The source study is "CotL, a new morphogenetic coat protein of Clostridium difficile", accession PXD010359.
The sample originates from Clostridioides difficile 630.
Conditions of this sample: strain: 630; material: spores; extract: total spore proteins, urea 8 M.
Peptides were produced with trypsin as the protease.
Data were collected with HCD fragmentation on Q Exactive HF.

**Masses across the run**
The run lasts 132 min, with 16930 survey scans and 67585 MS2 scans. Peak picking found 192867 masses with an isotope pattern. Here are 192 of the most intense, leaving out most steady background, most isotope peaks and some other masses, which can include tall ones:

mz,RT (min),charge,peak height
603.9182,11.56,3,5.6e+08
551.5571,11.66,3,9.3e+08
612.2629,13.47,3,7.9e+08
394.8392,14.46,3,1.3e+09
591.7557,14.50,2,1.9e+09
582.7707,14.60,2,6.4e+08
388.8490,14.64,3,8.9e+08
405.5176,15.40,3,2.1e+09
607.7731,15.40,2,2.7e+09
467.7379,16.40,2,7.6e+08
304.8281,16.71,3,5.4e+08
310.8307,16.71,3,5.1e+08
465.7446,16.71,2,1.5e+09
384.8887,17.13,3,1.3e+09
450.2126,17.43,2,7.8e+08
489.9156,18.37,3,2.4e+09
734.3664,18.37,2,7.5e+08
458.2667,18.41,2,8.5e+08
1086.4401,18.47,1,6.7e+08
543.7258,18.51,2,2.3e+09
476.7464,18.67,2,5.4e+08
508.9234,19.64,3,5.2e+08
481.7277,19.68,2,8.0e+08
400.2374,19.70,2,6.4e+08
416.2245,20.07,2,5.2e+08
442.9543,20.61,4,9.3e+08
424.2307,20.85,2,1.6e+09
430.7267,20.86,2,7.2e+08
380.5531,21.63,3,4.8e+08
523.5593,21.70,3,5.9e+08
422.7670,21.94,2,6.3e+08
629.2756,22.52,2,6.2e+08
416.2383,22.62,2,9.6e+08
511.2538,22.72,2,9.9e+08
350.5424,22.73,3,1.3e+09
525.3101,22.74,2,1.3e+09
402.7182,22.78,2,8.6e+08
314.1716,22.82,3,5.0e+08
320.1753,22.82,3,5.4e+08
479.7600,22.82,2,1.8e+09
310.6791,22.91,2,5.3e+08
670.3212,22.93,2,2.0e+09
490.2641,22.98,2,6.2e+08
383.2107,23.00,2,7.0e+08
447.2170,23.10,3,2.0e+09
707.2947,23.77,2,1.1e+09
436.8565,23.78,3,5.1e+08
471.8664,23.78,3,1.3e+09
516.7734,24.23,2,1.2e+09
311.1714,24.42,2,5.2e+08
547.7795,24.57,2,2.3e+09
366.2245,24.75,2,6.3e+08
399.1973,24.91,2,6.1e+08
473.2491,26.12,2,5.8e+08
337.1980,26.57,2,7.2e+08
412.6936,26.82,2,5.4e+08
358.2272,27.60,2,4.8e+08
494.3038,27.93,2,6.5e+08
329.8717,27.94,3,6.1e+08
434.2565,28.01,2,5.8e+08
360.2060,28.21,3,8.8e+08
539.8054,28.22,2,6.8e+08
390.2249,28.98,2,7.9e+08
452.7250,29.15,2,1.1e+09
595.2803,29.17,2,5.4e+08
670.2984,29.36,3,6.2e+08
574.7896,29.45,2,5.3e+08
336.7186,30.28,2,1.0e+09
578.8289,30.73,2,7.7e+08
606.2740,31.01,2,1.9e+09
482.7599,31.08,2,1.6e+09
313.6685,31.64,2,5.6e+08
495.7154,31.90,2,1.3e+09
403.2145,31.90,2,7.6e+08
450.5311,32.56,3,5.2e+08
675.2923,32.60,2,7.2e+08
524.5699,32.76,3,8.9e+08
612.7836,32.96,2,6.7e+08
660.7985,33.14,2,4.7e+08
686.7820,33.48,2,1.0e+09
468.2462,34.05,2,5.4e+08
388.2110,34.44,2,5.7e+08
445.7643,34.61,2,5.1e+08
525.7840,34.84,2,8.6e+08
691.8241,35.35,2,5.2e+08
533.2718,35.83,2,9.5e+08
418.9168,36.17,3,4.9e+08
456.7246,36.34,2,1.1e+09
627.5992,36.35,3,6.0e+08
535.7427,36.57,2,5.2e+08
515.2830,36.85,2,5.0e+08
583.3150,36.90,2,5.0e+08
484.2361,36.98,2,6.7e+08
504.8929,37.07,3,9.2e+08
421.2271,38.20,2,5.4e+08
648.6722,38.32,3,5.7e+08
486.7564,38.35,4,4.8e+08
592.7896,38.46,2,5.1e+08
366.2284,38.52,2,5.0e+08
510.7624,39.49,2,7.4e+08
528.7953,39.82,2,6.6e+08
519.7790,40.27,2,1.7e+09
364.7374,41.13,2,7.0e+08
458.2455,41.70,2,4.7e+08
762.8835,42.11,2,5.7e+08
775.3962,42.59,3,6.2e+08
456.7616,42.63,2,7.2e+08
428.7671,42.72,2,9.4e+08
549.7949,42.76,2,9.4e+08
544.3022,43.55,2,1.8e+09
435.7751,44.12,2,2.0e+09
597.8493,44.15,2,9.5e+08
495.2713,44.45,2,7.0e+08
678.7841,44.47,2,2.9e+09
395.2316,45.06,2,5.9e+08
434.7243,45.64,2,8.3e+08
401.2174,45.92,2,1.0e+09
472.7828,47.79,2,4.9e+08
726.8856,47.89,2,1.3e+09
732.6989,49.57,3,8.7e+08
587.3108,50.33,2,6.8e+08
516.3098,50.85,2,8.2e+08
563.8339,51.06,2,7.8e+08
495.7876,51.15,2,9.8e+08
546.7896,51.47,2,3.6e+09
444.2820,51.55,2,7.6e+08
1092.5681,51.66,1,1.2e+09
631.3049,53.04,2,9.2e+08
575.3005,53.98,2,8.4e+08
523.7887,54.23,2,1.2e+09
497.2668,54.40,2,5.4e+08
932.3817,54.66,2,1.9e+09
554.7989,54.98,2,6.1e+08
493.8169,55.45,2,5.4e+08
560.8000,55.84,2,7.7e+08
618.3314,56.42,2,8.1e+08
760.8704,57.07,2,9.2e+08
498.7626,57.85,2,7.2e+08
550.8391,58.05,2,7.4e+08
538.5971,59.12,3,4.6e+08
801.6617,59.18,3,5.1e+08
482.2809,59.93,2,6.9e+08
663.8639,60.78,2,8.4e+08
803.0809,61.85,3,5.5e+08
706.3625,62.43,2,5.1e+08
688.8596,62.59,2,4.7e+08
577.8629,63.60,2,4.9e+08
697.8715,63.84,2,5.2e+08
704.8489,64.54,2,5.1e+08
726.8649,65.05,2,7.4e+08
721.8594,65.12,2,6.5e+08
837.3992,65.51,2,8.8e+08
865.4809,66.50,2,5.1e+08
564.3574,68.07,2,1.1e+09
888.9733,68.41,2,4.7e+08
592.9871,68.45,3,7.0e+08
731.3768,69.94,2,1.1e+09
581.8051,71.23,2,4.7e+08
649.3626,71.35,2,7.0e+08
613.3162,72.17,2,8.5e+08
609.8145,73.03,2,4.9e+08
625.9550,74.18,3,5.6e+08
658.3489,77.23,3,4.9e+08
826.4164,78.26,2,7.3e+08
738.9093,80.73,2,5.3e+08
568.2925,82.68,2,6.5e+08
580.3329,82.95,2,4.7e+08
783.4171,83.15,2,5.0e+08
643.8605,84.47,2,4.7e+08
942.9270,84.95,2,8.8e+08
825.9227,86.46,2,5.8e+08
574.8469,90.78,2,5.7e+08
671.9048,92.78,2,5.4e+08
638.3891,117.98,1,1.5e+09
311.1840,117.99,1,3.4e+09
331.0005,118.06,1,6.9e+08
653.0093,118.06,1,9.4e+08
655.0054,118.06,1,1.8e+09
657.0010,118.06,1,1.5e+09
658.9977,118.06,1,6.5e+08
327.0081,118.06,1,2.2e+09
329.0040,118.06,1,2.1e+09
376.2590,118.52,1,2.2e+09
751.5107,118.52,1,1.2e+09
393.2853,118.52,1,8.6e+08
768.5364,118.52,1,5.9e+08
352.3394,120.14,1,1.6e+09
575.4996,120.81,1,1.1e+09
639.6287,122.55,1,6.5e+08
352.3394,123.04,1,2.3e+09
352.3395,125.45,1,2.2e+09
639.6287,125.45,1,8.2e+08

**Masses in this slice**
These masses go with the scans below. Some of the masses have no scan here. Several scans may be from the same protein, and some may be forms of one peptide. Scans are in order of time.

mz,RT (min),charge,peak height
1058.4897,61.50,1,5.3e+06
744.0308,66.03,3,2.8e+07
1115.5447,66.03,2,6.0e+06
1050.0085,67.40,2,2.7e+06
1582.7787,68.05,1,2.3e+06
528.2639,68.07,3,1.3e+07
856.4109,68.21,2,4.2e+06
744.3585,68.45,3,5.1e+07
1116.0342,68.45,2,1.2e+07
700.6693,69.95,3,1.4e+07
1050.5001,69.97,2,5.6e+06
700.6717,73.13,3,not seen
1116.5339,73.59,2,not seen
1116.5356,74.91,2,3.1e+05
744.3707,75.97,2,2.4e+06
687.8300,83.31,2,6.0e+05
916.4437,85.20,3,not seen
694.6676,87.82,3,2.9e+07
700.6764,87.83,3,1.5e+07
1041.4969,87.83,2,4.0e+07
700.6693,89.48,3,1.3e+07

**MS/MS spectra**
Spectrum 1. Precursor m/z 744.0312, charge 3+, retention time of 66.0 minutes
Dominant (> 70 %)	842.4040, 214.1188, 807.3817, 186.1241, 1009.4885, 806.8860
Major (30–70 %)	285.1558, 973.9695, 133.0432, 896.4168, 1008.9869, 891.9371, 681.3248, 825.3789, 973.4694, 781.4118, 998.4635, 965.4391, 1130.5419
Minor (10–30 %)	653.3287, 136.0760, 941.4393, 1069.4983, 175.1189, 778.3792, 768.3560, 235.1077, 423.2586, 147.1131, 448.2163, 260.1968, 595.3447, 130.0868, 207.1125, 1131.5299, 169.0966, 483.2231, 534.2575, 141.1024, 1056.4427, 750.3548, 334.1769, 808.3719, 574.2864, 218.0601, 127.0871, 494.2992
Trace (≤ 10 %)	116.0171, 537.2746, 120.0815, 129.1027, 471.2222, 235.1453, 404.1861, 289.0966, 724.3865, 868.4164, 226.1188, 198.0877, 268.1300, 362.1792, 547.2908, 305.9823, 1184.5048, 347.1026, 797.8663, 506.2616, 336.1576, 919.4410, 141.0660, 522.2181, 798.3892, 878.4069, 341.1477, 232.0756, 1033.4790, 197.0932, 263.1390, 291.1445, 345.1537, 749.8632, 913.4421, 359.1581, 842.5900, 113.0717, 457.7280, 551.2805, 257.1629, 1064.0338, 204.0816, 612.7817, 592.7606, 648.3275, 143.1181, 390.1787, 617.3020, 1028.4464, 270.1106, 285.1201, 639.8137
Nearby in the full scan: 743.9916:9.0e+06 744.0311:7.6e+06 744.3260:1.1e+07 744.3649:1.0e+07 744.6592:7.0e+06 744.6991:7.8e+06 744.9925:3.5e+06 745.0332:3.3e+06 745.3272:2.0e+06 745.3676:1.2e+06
Assignment: NVAYVAGGGFFPNGGRENTFR, high
Protein: Aminotransferase (CD630_36640, Q181R8)
Peaks accounted for:
175.1189 y1 +R
537.2746 y4 +NTF
574.2864 y10^2
749.8632 y13^2 +GFF
778.3792 y14^2 +G
806.8860 y15^2 +G
842.4040 y16^2 +A
891.9371 y17^2 +V
973.4694 y18^2 +Y
1008.9869 y19^2 +A
214.1188 b2 +NV
285.1558 b3 +A
448.2163 b4 +Y
547.2908 b5 +V
1033.4790 y9-17
1130.5419 y10-17
197.0932 b2-17
268.1300 b3-17
186.1241 a2
257.1629 a3
207.1125 int AY-28
235.1077 int AY
235.1453 int YV-28
263.1390 int YV
334.1769 int VAY
120.0815 F immonium
136.0760 Y immonium
807.3817 y15^2 13C
973.9695 y18^2 13C
1009.4885 y19^2 13C

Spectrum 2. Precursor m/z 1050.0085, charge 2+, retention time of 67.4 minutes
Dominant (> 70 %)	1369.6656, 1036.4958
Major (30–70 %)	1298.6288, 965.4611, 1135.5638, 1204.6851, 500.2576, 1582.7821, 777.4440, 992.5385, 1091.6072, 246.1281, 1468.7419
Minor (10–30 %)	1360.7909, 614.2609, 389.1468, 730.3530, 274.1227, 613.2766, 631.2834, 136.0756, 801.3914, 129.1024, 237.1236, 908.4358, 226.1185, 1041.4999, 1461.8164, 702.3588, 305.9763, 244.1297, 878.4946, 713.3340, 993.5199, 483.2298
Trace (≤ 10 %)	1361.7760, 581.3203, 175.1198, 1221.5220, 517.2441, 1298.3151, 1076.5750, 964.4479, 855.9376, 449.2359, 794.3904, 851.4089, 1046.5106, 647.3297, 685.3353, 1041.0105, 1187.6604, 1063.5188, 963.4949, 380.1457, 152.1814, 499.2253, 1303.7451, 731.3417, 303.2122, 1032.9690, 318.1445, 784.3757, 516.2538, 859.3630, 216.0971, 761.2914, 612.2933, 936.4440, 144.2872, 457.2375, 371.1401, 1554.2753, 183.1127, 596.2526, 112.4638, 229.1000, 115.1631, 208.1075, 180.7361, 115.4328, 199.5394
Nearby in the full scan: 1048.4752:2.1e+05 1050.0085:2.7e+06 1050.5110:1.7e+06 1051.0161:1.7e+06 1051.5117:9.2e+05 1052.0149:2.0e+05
Assignment: C[+57.0215]LDKNVAYVAGGGFFPNGGR, high
Protein: Aminotransferase (CD630_36640, Q181R8)
Peaks accounted for:
175.1198 y1 +R
500.2576 y5
647.3297 y6 +F
794.3904 y7 +F
851.4089 y8 +G
908.4358 y9 +G
965.4611 y10 +G
483.2298 y10^2
1036.4958 y11 +A
1135.5638 y12 +V
1298.6288 y13 +Y
1369.6656 y14 +A
685.3353 y14^2
1468.7419 y15 +V
1582.7821 y16 +N
855.9376 y17^2 +K
274.1227 b2 +C[+57.0215]L
389.1468 b3 +D
517.2441 b4 +K
631.2834 b5 +N
730.3530 b6 +V
801.3914 b7 +A
964.4479 b8 +Y
1063.5188 b9 +V
371.1401 b3-18
499.2253 b4-18
613.2766 b5-18
614.2609 b5-17
713.3340 b6-17
784.3757 b7-17
1046.5106 b9-17
246.1281 a2
702.3588 a6
1041.0105 precursor-18^2
1041.4999 precursor-17^2
244.1297 int DK
457.2375 int DKNV
136.0756 Y immonium

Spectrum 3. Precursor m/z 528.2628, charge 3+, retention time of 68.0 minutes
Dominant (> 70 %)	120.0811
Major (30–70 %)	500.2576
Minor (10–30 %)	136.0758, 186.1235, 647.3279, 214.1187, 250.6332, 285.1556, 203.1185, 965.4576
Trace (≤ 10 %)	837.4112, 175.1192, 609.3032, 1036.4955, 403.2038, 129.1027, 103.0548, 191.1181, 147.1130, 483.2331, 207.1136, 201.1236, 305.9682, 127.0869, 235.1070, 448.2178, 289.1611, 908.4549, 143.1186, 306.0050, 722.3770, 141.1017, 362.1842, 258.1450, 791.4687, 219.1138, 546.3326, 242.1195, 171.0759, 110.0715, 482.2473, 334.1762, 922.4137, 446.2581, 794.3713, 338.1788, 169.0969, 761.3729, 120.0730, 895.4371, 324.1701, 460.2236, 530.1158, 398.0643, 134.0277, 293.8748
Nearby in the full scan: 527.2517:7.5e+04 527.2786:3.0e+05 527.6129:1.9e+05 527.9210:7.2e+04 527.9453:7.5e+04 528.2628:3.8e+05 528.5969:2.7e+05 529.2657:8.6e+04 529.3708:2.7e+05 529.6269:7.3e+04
Compared with scan 2, the neutral mass is about 516.24 Da lighter. The peaks in common include that scan's y1, y5, y6, y10, y10^2 and y11. Moved by the same mass: scan 2's b6 to 214.1187 (b2 here), b7 to 285.1556 (b3 here), b8 to 448.2178 (b4 here).
Assignment: NVAYVAGGGFFPNGGR, high
Protein: Aminotransferase (CD630_36640, Q181R8)
Peaks accounted for:
175.1192 y1 +R
289.1611 y3 +GG
403.2038 y4 +N
500.2576 y5 +P
250.6332 y5^2
647.3279 y6 +F
324.1701 y6^2
965.4576 y10
483.2331 y10^2
1036.4955 y11 +A
214.1187 b2 +NV
285.1556 b3 +A
448.2178 b4 +Y
242.1195 y5-17^2
186.1235 a2
207.1136 int AY-28
235.1070 int AY
334.1762 int VAY
120.0811 F immonium
136.0758 Y immonium

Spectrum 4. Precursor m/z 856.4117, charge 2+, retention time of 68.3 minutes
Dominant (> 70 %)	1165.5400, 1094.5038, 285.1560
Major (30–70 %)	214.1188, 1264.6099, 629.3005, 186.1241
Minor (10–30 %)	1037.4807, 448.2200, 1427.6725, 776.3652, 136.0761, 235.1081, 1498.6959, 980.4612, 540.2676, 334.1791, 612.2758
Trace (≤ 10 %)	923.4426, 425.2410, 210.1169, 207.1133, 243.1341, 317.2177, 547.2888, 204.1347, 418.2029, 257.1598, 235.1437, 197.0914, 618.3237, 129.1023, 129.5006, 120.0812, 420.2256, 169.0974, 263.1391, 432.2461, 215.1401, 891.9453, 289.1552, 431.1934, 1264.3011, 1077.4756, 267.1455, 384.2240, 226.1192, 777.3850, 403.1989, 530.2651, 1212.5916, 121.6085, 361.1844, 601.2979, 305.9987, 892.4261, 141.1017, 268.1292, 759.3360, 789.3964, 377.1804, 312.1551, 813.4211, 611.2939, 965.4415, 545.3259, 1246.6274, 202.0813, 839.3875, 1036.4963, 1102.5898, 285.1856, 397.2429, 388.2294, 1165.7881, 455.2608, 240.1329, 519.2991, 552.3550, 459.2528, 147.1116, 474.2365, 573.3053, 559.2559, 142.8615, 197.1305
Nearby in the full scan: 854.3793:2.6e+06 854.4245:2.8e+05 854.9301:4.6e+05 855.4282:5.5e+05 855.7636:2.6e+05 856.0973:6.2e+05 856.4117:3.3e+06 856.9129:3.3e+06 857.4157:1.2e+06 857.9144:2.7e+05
Compared with scan 3, this peptide measures about 129.04 Da heavier. The peaks in common include scan 3's b2, b3 and b4. Moved by the same mass: scan 3's y3 to 418.2029 (y4 here), y5 to 629.3005 (y6 here), y6 to 776.3652 (y7 here), y10 to 1094.5038 (y11 here), y11 to 1165.5400 (y12 here).
Assignment: NVAYVAGGGFFPNGGRE, high
Protein: Aminotransferase (CD630_36640, Q181R8)
Peaks accounted for:
361.1844 y3 +GRE
418.2029 y4 +G
629.3005 y6 +PN
776.3652 y7 +F
923.4426 y8 +F
980.4612 y9 +G
1037.4807 y10 +G
1094.5038 y11 +G
1165.5400 y12 +A
1264.6099 y13 +V
1427.6725 y14 +Y
214.1188 b2 +NV
285.1560 b3 +A
448.2200 b4 +Y
547.2888 b5 +V
618.3237 b6 +A
789.3964 b9 +GGG
611.2939 y6-18
612.2758 y6-17
759.3360 y7-17
1077.4756 y11-17
197.0914 b2-17
267.1455 b3-18
268.1292 b3-17
431.1934 b4-17
530.2651 b5-17
601.2979 b6-17
186.1241 a2
257.1598 a3
420.2256 a4
207.1133 int AY-28
235.1081 int AY
235.1437 int YV-28
263.1391 int YV
334.1791 int VAY
120.0812 F immonium
136.0761 Y immonium

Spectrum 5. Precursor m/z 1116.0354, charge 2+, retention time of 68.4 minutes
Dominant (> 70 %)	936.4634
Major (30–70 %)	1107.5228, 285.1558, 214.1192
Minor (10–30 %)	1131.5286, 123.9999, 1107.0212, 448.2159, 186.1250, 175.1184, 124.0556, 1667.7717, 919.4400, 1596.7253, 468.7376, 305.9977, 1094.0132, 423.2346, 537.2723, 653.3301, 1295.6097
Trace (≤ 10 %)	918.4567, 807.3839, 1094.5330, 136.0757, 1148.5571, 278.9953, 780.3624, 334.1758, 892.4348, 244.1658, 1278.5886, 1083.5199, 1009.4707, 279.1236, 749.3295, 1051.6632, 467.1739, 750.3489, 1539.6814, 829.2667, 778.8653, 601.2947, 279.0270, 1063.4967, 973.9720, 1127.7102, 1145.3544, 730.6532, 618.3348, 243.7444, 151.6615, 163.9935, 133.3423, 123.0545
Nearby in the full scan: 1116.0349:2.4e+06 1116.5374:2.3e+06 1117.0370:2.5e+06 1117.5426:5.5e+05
Against scan 1, the neutral mass is about 0.98 Da heavier. The peaks in common include that scan's b2, b3, b4, y1 and y4. Shifted by that mass, divided by the ion's charge: scan 1's y13^2 to 750.3489, y14^2 to 778.8653, y15^2 to 807.3839, y17^2 to 892.4348, y18^2 to 973.9720.
Assignment: NVAYVAGGGFFPN[+0.9840]GGRENTFR, high
Protein: Aminotransferase (CD630_36640, Q181R8)
Peaks accounted for:
175.1184 y1 +R
423.2346 y3 +TF
537.2723 y4 +N
1148.5571 y10
750.3489 y13^2 +GFF
778.8653 y14^2 +G
807.3839 y15^2 +G
892.4348 y17^2 +VA
973.9720 y18^2 +Y
1009.4707 y19^2 +A
214.1192 b2 +NV
285.1558 b3 +A
448.2159 b4 +Y
618.3348 b6 +VA
936.4634 b10
1083.5199 b11 +F
1295.6097 b13 +PN[+0.9840]
1131.5286 y10-17
1539.6814 y14-17
1596.7253 y15-17
1667.7717 y16-17
601.2947 b6-17
918.4567 b10-18
919.4400 b10-17
1278.5886 b13-17
186.1250 a2
1107.0212 precursor-18^2
1107.5228 precursor-17^2
334.1758 int VAY
136.0757 Y immonium

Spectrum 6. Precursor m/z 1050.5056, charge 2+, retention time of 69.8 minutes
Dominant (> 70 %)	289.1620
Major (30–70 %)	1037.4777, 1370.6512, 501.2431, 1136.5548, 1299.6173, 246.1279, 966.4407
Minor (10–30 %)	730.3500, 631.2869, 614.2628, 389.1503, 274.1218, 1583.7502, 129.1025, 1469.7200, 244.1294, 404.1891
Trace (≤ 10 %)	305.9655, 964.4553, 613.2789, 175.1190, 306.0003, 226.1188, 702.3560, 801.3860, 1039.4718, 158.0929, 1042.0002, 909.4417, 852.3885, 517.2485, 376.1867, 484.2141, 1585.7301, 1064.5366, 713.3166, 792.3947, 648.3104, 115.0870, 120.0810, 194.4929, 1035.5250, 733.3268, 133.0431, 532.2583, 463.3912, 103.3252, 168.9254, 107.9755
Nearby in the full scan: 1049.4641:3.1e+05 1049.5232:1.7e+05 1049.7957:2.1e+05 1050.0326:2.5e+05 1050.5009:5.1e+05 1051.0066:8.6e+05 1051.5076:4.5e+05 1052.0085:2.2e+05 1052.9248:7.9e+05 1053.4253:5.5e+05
Compared with scan 2, the neutral mass is about 0.99 Da heavier. The peaks in common include that scan's b2, b3, b4, b5, b6, b7, b8 and y1. Moved by the same mass: that scan's y5 to 501.2431, y6 to 648.3104, y8 to 852.3885, y10 to 966.4407, y11 to 1037.4777.
Assignment: C[+57.0215]LDKNVAYVAGGGFFPN[+0.9840]GGR, high
Protein: Aminotransferase (CD630_36640, Q181R8)
Peaks accounted for:
175.1190 y1 +R
289.1620 y3 +GG
404.1891 y4 +N[+0.9840]
501.2431 y5 +P
648.3104 y6 +F
852.3885 y8 +GF
966.4407 y10 +GG
1037.4777 y11 +A
1136.5548 y12 +V
1299.6173 y13 +Y
1370.6512 y14 +A
1469.7200 y15 +V
1583.7502 y16 +N
792.3947 y16^2
274.1218 b2 +C[+57.0215]L
389.1503 b3 +D
517.2485 b4 +K
631.2869 b5 +N
730.3500 b6 +V
801.3860 b7 +A
964.4553 b8 +Y
158.0929 y1-17
484.2141 y5-17
613.2789 b5-18
614.2628 b5-17
713.3166 b6-17
133.0431 a1
246.1279 a2
702.3560 a6
1042.0002 precursor-17^2
244.1294 int DK
120.0810 F immonium

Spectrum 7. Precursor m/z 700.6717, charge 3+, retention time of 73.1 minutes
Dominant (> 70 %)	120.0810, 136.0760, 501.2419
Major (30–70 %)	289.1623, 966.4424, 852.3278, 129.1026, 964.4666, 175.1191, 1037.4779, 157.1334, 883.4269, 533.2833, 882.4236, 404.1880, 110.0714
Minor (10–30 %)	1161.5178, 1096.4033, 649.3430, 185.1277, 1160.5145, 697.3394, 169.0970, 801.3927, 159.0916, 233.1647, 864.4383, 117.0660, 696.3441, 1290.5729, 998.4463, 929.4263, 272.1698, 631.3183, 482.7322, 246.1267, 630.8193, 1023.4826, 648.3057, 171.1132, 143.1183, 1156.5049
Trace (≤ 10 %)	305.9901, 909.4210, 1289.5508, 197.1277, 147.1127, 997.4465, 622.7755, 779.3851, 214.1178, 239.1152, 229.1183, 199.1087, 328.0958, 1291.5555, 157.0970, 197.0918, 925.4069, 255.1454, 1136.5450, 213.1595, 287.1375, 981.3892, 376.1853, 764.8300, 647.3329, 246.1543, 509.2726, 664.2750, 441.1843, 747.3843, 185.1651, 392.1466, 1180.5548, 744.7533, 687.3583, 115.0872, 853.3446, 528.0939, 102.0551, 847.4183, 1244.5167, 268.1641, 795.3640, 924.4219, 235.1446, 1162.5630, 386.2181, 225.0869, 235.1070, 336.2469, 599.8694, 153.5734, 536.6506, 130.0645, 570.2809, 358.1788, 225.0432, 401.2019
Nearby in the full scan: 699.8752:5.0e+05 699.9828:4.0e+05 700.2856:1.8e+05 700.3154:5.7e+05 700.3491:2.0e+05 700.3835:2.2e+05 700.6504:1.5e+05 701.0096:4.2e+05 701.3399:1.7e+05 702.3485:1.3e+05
The same neutral mass as scan 6, in a different charge state, but 3 min later. Recurring here: that scan's y1, y3, y4, y5, y6, y10, y11 and y12.
Assignment: C[+57.0215]LDKNVAYVAGGGFFPN[+0.9840]GGR, high
Protein: Aminotransferase (CD630_36640, Q181R8)
Peaks accounted for:
175.1191 y1 +R
289.1623 y3 +GG
404.1880 y4 +N[+0.9840]
501.2419 y5 +P
648.3057 y6 +F
909.4210 y9 +GGF
966.4424 y10 +G
1037.4779 y11 +A
1136.5450 y12 +V
801.3927 b7
401.2019 b7^2
964.4666 b8 +Y
482.7322 b8^2
246.1267 a2
120.0810 F immonium
136.0760 Y immonium

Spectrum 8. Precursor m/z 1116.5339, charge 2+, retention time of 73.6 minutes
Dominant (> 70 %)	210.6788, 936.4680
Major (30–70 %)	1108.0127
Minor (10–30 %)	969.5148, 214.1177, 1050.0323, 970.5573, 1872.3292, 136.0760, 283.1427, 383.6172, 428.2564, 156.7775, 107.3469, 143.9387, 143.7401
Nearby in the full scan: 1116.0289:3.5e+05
Assignment: NVAYVAGGGFFPN[+0.9840]GGRENTFR at M+1, very low
Protein: Aminotransferase (CD630_36640, Q181R8), if the peptide is right
Peaks accounted for:
214.1177 b2 +NV
936.4680 b10
136.0760 Y immonium

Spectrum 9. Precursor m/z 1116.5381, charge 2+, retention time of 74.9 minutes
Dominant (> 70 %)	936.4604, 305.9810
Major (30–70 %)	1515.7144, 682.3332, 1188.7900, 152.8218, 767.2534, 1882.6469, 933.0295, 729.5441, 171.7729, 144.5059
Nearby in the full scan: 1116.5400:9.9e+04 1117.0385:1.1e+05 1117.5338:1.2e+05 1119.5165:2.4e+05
Assignment: NVAYVAGGGFFPN[+0.9840]GGRENTFR at M+1, very low
Protein: Aminotransferase (CD630_36640, Q181R8), if the peptide is right
Peaks accounted for:
936.4604 b10

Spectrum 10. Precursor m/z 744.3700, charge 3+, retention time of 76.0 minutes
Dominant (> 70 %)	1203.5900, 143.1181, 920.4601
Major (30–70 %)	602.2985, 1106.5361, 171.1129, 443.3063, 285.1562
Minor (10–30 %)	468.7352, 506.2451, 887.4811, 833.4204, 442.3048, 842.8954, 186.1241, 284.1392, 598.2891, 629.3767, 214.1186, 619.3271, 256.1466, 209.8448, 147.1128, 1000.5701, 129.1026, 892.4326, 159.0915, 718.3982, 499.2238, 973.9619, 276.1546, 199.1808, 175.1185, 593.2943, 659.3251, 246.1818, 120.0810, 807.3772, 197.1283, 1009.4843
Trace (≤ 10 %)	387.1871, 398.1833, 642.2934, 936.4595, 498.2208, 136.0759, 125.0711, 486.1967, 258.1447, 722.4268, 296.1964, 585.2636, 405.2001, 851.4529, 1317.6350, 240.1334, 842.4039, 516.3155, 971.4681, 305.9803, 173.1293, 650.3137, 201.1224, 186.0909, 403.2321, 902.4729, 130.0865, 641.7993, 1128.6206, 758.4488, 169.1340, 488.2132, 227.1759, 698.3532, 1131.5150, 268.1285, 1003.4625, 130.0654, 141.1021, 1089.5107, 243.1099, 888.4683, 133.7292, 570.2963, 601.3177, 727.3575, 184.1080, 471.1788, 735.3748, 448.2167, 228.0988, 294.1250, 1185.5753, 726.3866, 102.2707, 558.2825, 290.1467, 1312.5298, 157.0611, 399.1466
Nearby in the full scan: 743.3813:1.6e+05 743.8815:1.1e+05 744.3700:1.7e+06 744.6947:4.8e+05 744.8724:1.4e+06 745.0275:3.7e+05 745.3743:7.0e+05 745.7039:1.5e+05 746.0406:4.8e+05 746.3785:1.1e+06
Assignment: NVAYVAGGGFFPN[+0.9840]GGRENTFR, very low
Protein: Aminotransferase (CD630_36640, Q181R8), if the peptide is right
Peaks accounted for:
175.1185 y1 +R
468.7352 y8^2
807.3772 y15^2
842.8954 y16^2 +A
892.4326 y17^2 +V
973.9619 y18^2 +Y
1009.4843 y19^2 +A
214.1186 b2 +NV
285.1562 b3 +A
448.2167 b4 +Y
936.4595 b10
1131.5150 y10-17
268.1285 b3-17
186.1241 a2
120.0810 F immonium
136.0759 Y immonium

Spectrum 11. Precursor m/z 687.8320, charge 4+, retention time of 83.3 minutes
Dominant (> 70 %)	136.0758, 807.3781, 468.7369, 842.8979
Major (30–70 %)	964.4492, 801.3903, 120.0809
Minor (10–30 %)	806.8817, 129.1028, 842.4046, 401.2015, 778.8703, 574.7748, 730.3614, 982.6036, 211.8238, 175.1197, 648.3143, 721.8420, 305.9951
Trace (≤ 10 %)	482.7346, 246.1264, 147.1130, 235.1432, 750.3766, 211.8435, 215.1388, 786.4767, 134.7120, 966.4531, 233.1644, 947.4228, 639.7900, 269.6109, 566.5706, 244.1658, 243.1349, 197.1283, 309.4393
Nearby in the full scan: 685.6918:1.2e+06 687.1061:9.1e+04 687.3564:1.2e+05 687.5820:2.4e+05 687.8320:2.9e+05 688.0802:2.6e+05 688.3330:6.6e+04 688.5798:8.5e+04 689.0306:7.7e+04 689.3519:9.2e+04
Assignment: C[+57.0215]LDKNVAYVAGGGFFPN[+0.9840]GGRENTFR at M+1, fairly high
Protein: Aminotransferase (CD630_36640, Q181R8)
Peaks accounted for:
175.1197 y1 +R
468.7369 y8^2
574.7748 y10^2 +PN[+0.9840]
648.3143 y11^2 +F
721.8420 y12^2 +F
778.8703 y14^2 +GG
807.3781 y15^2 +G
842.8979 y16^2 +A
730.3614 b6
801.3903 b7 +A
401.2015 b7^2
964.4492 b8 +Y
482.7346 b8^2
639.7900 y11-17^2
947.4228 b8-17
246.1264 a2
120.0809 F immonium
136.0758 Y immonium

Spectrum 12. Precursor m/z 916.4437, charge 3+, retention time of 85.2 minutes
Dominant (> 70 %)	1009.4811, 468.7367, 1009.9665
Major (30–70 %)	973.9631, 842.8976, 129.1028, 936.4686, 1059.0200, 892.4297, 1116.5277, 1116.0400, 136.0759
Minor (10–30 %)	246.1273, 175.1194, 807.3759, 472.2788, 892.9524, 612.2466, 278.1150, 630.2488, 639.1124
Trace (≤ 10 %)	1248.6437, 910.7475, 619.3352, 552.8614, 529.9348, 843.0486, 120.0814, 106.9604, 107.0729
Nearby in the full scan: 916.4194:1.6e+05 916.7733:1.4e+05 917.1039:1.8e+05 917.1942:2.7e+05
Compared with scan 5, the neutral mass is about 516.25 Da heavier. Shared peaks include scan 5's y1, y15^2, y17^2, y18^2 and y19^2.
Assignment: C[+57.0215]LDKNVAYVAGGGFFPN[+0.9840]GGRENTFR, fairly high
Protein: Aminotransferase (CD630_36640, Q181R8)
Peaks accounted for:
175.1194 y1 +R
936.4686 y8
468.7367 y8^2
807.3759 y15^2
842.8976 y16^2 +A
892.4297 y17^2 +V
973.9631 y18^2 +Y
1009.4811 y19^2 +A
1059.0200 y20^2 +V
1116.0400 y21^2 +N
246.1273 a2
120.0814 F immonium
136.0759 Y immonium

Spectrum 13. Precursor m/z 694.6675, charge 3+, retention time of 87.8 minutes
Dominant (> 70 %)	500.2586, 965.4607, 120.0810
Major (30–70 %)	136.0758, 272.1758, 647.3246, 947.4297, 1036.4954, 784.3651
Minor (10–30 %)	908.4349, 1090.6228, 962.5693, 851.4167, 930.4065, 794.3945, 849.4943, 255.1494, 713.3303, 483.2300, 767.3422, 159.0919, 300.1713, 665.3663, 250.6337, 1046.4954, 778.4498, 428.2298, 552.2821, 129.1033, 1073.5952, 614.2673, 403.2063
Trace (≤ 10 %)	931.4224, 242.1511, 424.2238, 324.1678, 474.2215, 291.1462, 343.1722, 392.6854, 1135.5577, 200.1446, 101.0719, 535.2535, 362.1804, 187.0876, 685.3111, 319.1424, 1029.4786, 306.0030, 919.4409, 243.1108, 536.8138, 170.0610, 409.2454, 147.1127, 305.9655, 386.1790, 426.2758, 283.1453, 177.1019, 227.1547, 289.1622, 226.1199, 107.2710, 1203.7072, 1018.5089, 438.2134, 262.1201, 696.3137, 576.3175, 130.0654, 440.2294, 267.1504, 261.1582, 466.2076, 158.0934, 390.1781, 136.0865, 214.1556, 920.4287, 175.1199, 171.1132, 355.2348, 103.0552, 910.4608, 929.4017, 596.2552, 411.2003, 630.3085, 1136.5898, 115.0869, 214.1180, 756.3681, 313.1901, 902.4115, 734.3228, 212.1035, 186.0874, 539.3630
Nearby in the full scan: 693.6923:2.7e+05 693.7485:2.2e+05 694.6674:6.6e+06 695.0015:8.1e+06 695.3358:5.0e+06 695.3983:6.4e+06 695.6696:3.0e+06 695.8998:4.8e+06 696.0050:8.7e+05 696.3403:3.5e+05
Compared with scan 2, the neutral mass is about 17.02 Da lighter. Recurring here: that scan's y6, y7, y8, y9, y10, y10^2, y11 and y12. Moved by the same mass: that scan's b5 to 614.2673, b6 to 713.3303, b7 to 784.3651, b8 to 947.4297, b9 to 1046.4954.
Assignment: C[+57.0215]LDKN[-17.0265]VAYVAGGGFFPNGGR, medium
Protein: Aminotransferase (CD630_36640, Q181R8), if the peptide is right
Peaks accounted for:
175.1199 y1 +R
289.1622 y3 +GG
403.2063 y4 +N
500.2586 y5 +P
250.6337 y5^2
647.3246 y6 +F
324.1678 y6^2
794.3945 y7 +F
851.4167 y8 +G
908.4349 y9 +G
965.4607 y10 +G
483.2300 y10^2
1036.4954 y11 +A
1135.5577 y12 +V
614.2673 b5
713.3303 b6 +V
784.3651 b7 +A
392.6854 b7^2
947.4297 b8 +Y
474.2215 b8^2
1046.4954 b9 +V
158.0934 y1-17
386.1790 y4-17
630.3085 y6-17
596.2552 b5-18
696.3137 b6-17
767.3422 b7-17
930.4065 b8-17
1029.4786 b9-17
756.3681 a7
919.4409 a8
1018.5089 a9
171.1132 int VA
186.0874 int AGG
212.1035 int PN
226.1199 int KN[-17.0265]
243.1108 int AGGG
262.1201 int GGF
319.1424 int GGGF
120.0810 F immonium
136.0758 Y immonium

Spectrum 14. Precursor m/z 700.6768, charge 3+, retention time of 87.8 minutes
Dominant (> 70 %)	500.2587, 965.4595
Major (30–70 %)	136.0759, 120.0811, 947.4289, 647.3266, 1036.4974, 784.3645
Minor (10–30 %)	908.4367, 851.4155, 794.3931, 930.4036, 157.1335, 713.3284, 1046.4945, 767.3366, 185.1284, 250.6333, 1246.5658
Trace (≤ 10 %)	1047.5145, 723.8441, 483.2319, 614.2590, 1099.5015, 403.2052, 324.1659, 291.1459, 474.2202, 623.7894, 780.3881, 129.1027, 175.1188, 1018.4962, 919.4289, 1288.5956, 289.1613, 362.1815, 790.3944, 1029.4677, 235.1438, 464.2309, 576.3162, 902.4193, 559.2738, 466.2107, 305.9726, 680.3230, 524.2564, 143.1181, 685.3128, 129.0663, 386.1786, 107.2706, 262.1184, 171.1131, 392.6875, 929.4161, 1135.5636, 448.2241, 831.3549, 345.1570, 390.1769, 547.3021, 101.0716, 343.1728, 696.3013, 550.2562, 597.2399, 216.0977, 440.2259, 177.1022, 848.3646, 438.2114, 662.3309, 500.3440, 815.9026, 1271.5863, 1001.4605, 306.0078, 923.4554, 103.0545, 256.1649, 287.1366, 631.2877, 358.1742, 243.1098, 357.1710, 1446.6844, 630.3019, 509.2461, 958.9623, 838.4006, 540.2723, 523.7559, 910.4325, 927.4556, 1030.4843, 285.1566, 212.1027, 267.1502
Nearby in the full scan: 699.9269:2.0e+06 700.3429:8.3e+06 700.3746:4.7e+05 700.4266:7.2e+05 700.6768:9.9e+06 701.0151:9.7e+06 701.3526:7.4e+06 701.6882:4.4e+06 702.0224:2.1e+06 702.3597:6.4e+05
Assignment: C[+57.0215]LDKNVAYVAGGGFFPNGGR at M+1, high
Protein: Aminotransferase (CD630_36640, Q181R8)
Peaks accounted for:
175.1188 y1 +R
289.1613 y3 +GG
403.2052 y4 +N
500.2587 y5 +P
250.6333 y5^2
647.3266 y6 +F
324.1659 y6^2
794.3931 y7 +F
851.4155 y8 +G
908.4367 y9 +G
965.4595 y10 +G
483.2319 y10^2
1036.4974 y11 +A
1135.5636 y12 +V
631.2877 b5
386.1786 y4-17
630.3019 y6-17
614.2590 b5-17
713.3284 b6-17
357.1710 b6-17^2
784.3645 b7-17
392.6875 b7-17^2
947.4289 b8-17
474.2202 b8-17^2
1046.4945 b9-17
523.7559 b9-17^2
559.2738 b10-17^2
1288.5956 b13-17
101.0716 int AG-28
129.0663 int AG
143.1181 int VA-28
171.1131 int VA
212.1027 int PN
243.1098 int AGGG
262.1184 int GGF
285.1566 int NVA
358.1742 int DKN
120.0811 F immonium
136.0759 Y immonium
524.2564 b9-17^2 13C

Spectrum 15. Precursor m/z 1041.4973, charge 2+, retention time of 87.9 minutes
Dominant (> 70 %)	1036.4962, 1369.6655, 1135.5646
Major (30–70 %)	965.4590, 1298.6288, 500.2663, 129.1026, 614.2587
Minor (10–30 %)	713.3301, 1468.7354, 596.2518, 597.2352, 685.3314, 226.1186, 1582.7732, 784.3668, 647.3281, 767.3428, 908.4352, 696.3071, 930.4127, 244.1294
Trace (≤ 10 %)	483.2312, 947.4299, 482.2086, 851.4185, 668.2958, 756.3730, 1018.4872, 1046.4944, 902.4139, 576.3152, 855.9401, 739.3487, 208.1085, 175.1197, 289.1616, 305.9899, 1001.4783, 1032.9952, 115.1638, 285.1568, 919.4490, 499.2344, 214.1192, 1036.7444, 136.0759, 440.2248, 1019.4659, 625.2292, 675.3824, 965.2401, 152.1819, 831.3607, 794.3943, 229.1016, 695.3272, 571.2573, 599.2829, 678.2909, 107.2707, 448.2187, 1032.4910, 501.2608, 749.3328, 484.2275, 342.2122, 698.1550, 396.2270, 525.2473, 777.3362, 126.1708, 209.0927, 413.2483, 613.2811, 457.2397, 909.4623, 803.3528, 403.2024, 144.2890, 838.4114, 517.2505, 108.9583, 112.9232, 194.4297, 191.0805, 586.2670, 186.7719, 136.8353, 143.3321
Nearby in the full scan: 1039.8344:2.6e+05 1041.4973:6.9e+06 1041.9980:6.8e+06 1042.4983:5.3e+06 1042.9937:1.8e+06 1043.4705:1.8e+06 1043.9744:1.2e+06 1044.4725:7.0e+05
Against scan 2, the neutral mass is about 17.02 Da lighter. Recurring here: that scan's y11, y12, y13, y14, y14^2, y15, y16 and y17^2. Moved by the same mass: that scan's b5 to 614.2587, b6 to 713.3301, b7 to 784.3668, b8 to 947.4299, b9 to 1046.4944.
Assignment: C[+39.9949]LDKNVAYVAGGGFFPNGGR, medium
Protein: Aminotransferase (CD630_36640, Q181R8), if the peptide is right
Peaks accounted for:
175.1197 y1 +R
289.1616 y3 +GG
403.2024 y4 +N
647.3281 y6 +FP
794.3943 y7 +F
851.4185 y8 +G
908.4352 y9 +G
965.4590 y10 +G
483.2312 y10^2
1036.4962 y11 +A
1135.5646 y12 +V
1298.6288 y13 +Y
1369.6655 y14 +A
685.3314 y14^2
1468.7354 y15 +V
1582.7732 y16 +N
855.9401 y17^2 +K
614.2587 b5
713.3301 b6 +V
784.3668 b7 +A
947.4299 b8 +Y
1046.4944 b9 +V
1019.4659 y11-17
482.2086 b4-18
596.2518 b5-18
597.2352 b5-17
696.3071 b6-17
767.3428 b7-17
930.4127 b8-17
229.1016 a2
586.2670 a5
756.3730 a7
1032.4910 precursor-18^2
1032.9952 precursor-17^2
214.1192 int NV
244.1294 int DK
285.1568 int NVA
342.2122 int KNV
413.2483 int KNVA
448.2187 int NVAY
457.2397 int DKNV
136.0759 Y immonium

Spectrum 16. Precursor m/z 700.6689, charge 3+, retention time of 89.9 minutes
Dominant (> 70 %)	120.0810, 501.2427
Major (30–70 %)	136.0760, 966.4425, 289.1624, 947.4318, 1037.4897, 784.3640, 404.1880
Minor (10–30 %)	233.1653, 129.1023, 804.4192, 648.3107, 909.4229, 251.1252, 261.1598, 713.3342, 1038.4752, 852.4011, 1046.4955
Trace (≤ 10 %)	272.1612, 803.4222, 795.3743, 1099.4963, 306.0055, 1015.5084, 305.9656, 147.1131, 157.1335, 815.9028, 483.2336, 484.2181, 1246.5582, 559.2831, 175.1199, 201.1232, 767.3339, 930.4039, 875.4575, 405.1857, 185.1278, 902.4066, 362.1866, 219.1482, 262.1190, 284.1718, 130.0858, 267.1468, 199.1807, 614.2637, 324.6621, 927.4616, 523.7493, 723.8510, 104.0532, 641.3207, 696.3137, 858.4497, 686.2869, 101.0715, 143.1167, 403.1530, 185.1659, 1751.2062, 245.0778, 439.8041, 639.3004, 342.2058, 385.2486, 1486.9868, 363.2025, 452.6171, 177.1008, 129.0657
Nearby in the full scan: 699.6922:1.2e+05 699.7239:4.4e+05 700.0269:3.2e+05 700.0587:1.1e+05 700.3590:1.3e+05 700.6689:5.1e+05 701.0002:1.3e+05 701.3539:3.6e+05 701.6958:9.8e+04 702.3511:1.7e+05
The same precursor as scan 7, but 17 min later. Recurring here: that scan's y1, y3, y4, y5, y6, y9, y10 and y11.
Assignment: C[+57.0215]LDKNVAYVAGGGFFPN[+0.9840]GGR, high
Protein: Aminotransferase (CD630_36640, Q181R8)
Peaks accounted for:
175.1199 y1 +R
289.1624 y3 +GG
404.1880 y4 +N[+0.9840]
501.2427 y5 +P
251.1252 y5^2
648.3107 y6 +F
324.6621 y6^2
795.3743 y7 +F
852.4011 y8 +G
909.4229 y9 +G
966.4425 y10 +G
1037.4897 y11 +A
484.2181 y5-17
614.2637 b5-17
713.3342 b6-17
784.3640 b7-17
947.4318 b8-17
1046.4955 b9-17
523.7493 b9-17^2
101.0715 int AG-28
129.0657 int AG
262.1190 int GGF
120.0810 F immonium
136.0760 Y immonium

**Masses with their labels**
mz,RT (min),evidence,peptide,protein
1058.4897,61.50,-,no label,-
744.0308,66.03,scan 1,NVAYVAGGGFFPNGGRENTFR,Aminotransferase (Q181R8)
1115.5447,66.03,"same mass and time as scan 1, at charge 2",NVAYVAGGGFFPNGGRENTFR,Aminotransferase (Q181R8)
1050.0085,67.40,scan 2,C[+57.0215]LDKNVAYVAGGGFFPNGGR,Aminotransferase (Q181R8)
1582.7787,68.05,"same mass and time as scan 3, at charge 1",NVAYVAGGGFFPNGGR,Aminotransferase (Q181R8)
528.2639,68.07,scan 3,NVAYVAGGGFFPNGGR,Aminotransferase (Q181R8)
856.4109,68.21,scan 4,NVAYVAGGGFFPNGGRE,Aminotransferase (Q181R8)
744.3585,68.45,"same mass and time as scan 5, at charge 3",NVAYVAGGGFFPN[+0.9840]GGRENTFR,Aminotransferase (Q181R8)
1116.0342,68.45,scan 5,NVAYVAGGGFFPN[+0.9840]GGRENTFR,Aminotransferase (Q181R8)
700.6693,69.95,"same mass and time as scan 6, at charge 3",C[+57.0215]LDKNVAYVAGGGFFPN[+0.9840]GGR,Aminotransferase (Q181R8)
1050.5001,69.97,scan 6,C[+57.0215]LDKNVAYVAGGGFFPN[+0.9840]GGR,Aminotransferase (Q181R8)
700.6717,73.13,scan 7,C[+57.0215]LDKNVAYVAGGGFFPN[+0.9840]GGR,Aminotransferase (Q181R8)
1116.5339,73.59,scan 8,NVAYVAGGGFFPN[+0.9840]GGRENTFR at M+1 (only a guess),"Aminotransferase (Q181R8), if the peptide is right"
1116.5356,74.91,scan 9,NVAYVAGGGFFPN[+0.9840]GGRENTFR at M+1 (only a guess),"Aminotransferase (Q181R8), if the peptide is right"
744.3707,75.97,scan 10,NVAYVAGGGFFPN[+0.9840]GGRENTFR (only a guess),"Aminotransferase (Q181R8), if the peptide is right"
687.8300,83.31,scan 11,C[+57.0215]LDKNVAYVAGGGFFPN[+0.9840]GGRENTFR at M+1,Aminotransferase (Q181R8)
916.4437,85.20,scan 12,C[+57.0215]LDKNVAYVAGGGFFPN[+0.9840]GGRENTFR,Aminotransferase (Q181R8)
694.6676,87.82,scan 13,C[+57.0215]LDKN[-17.0265]VAYVAGGGFFPNGGR (uncertain),"Aminotransferase (Q181R8), if the peptide is right"
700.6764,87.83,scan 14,C[+57.0215]LDKNVAYVAGGGFFPNGGR at M+1,Aminotransferase (Q181R8)
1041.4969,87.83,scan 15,C[+39.9949]LDKNVAYVAGGGFFPNGGR (uncertain),"Aminotransferase (Q181R8), if the peptide is right"
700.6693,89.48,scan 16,C[+57.0215]LDKNVAYVAGGGFFPN[+0.9840]GGR,Aminotransferase (Q181R8)

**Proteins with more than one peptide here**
- Scans 1, 2, 3, 4, 5, 6, 7, 11, 12, 14 and 16: 5 peptides of Aminotransferase (CD630_36640, Q181R8). These scans cover residues 344-368 of its 398 residues. Scans 8, 9, 10, 13 and 15 may belong here too.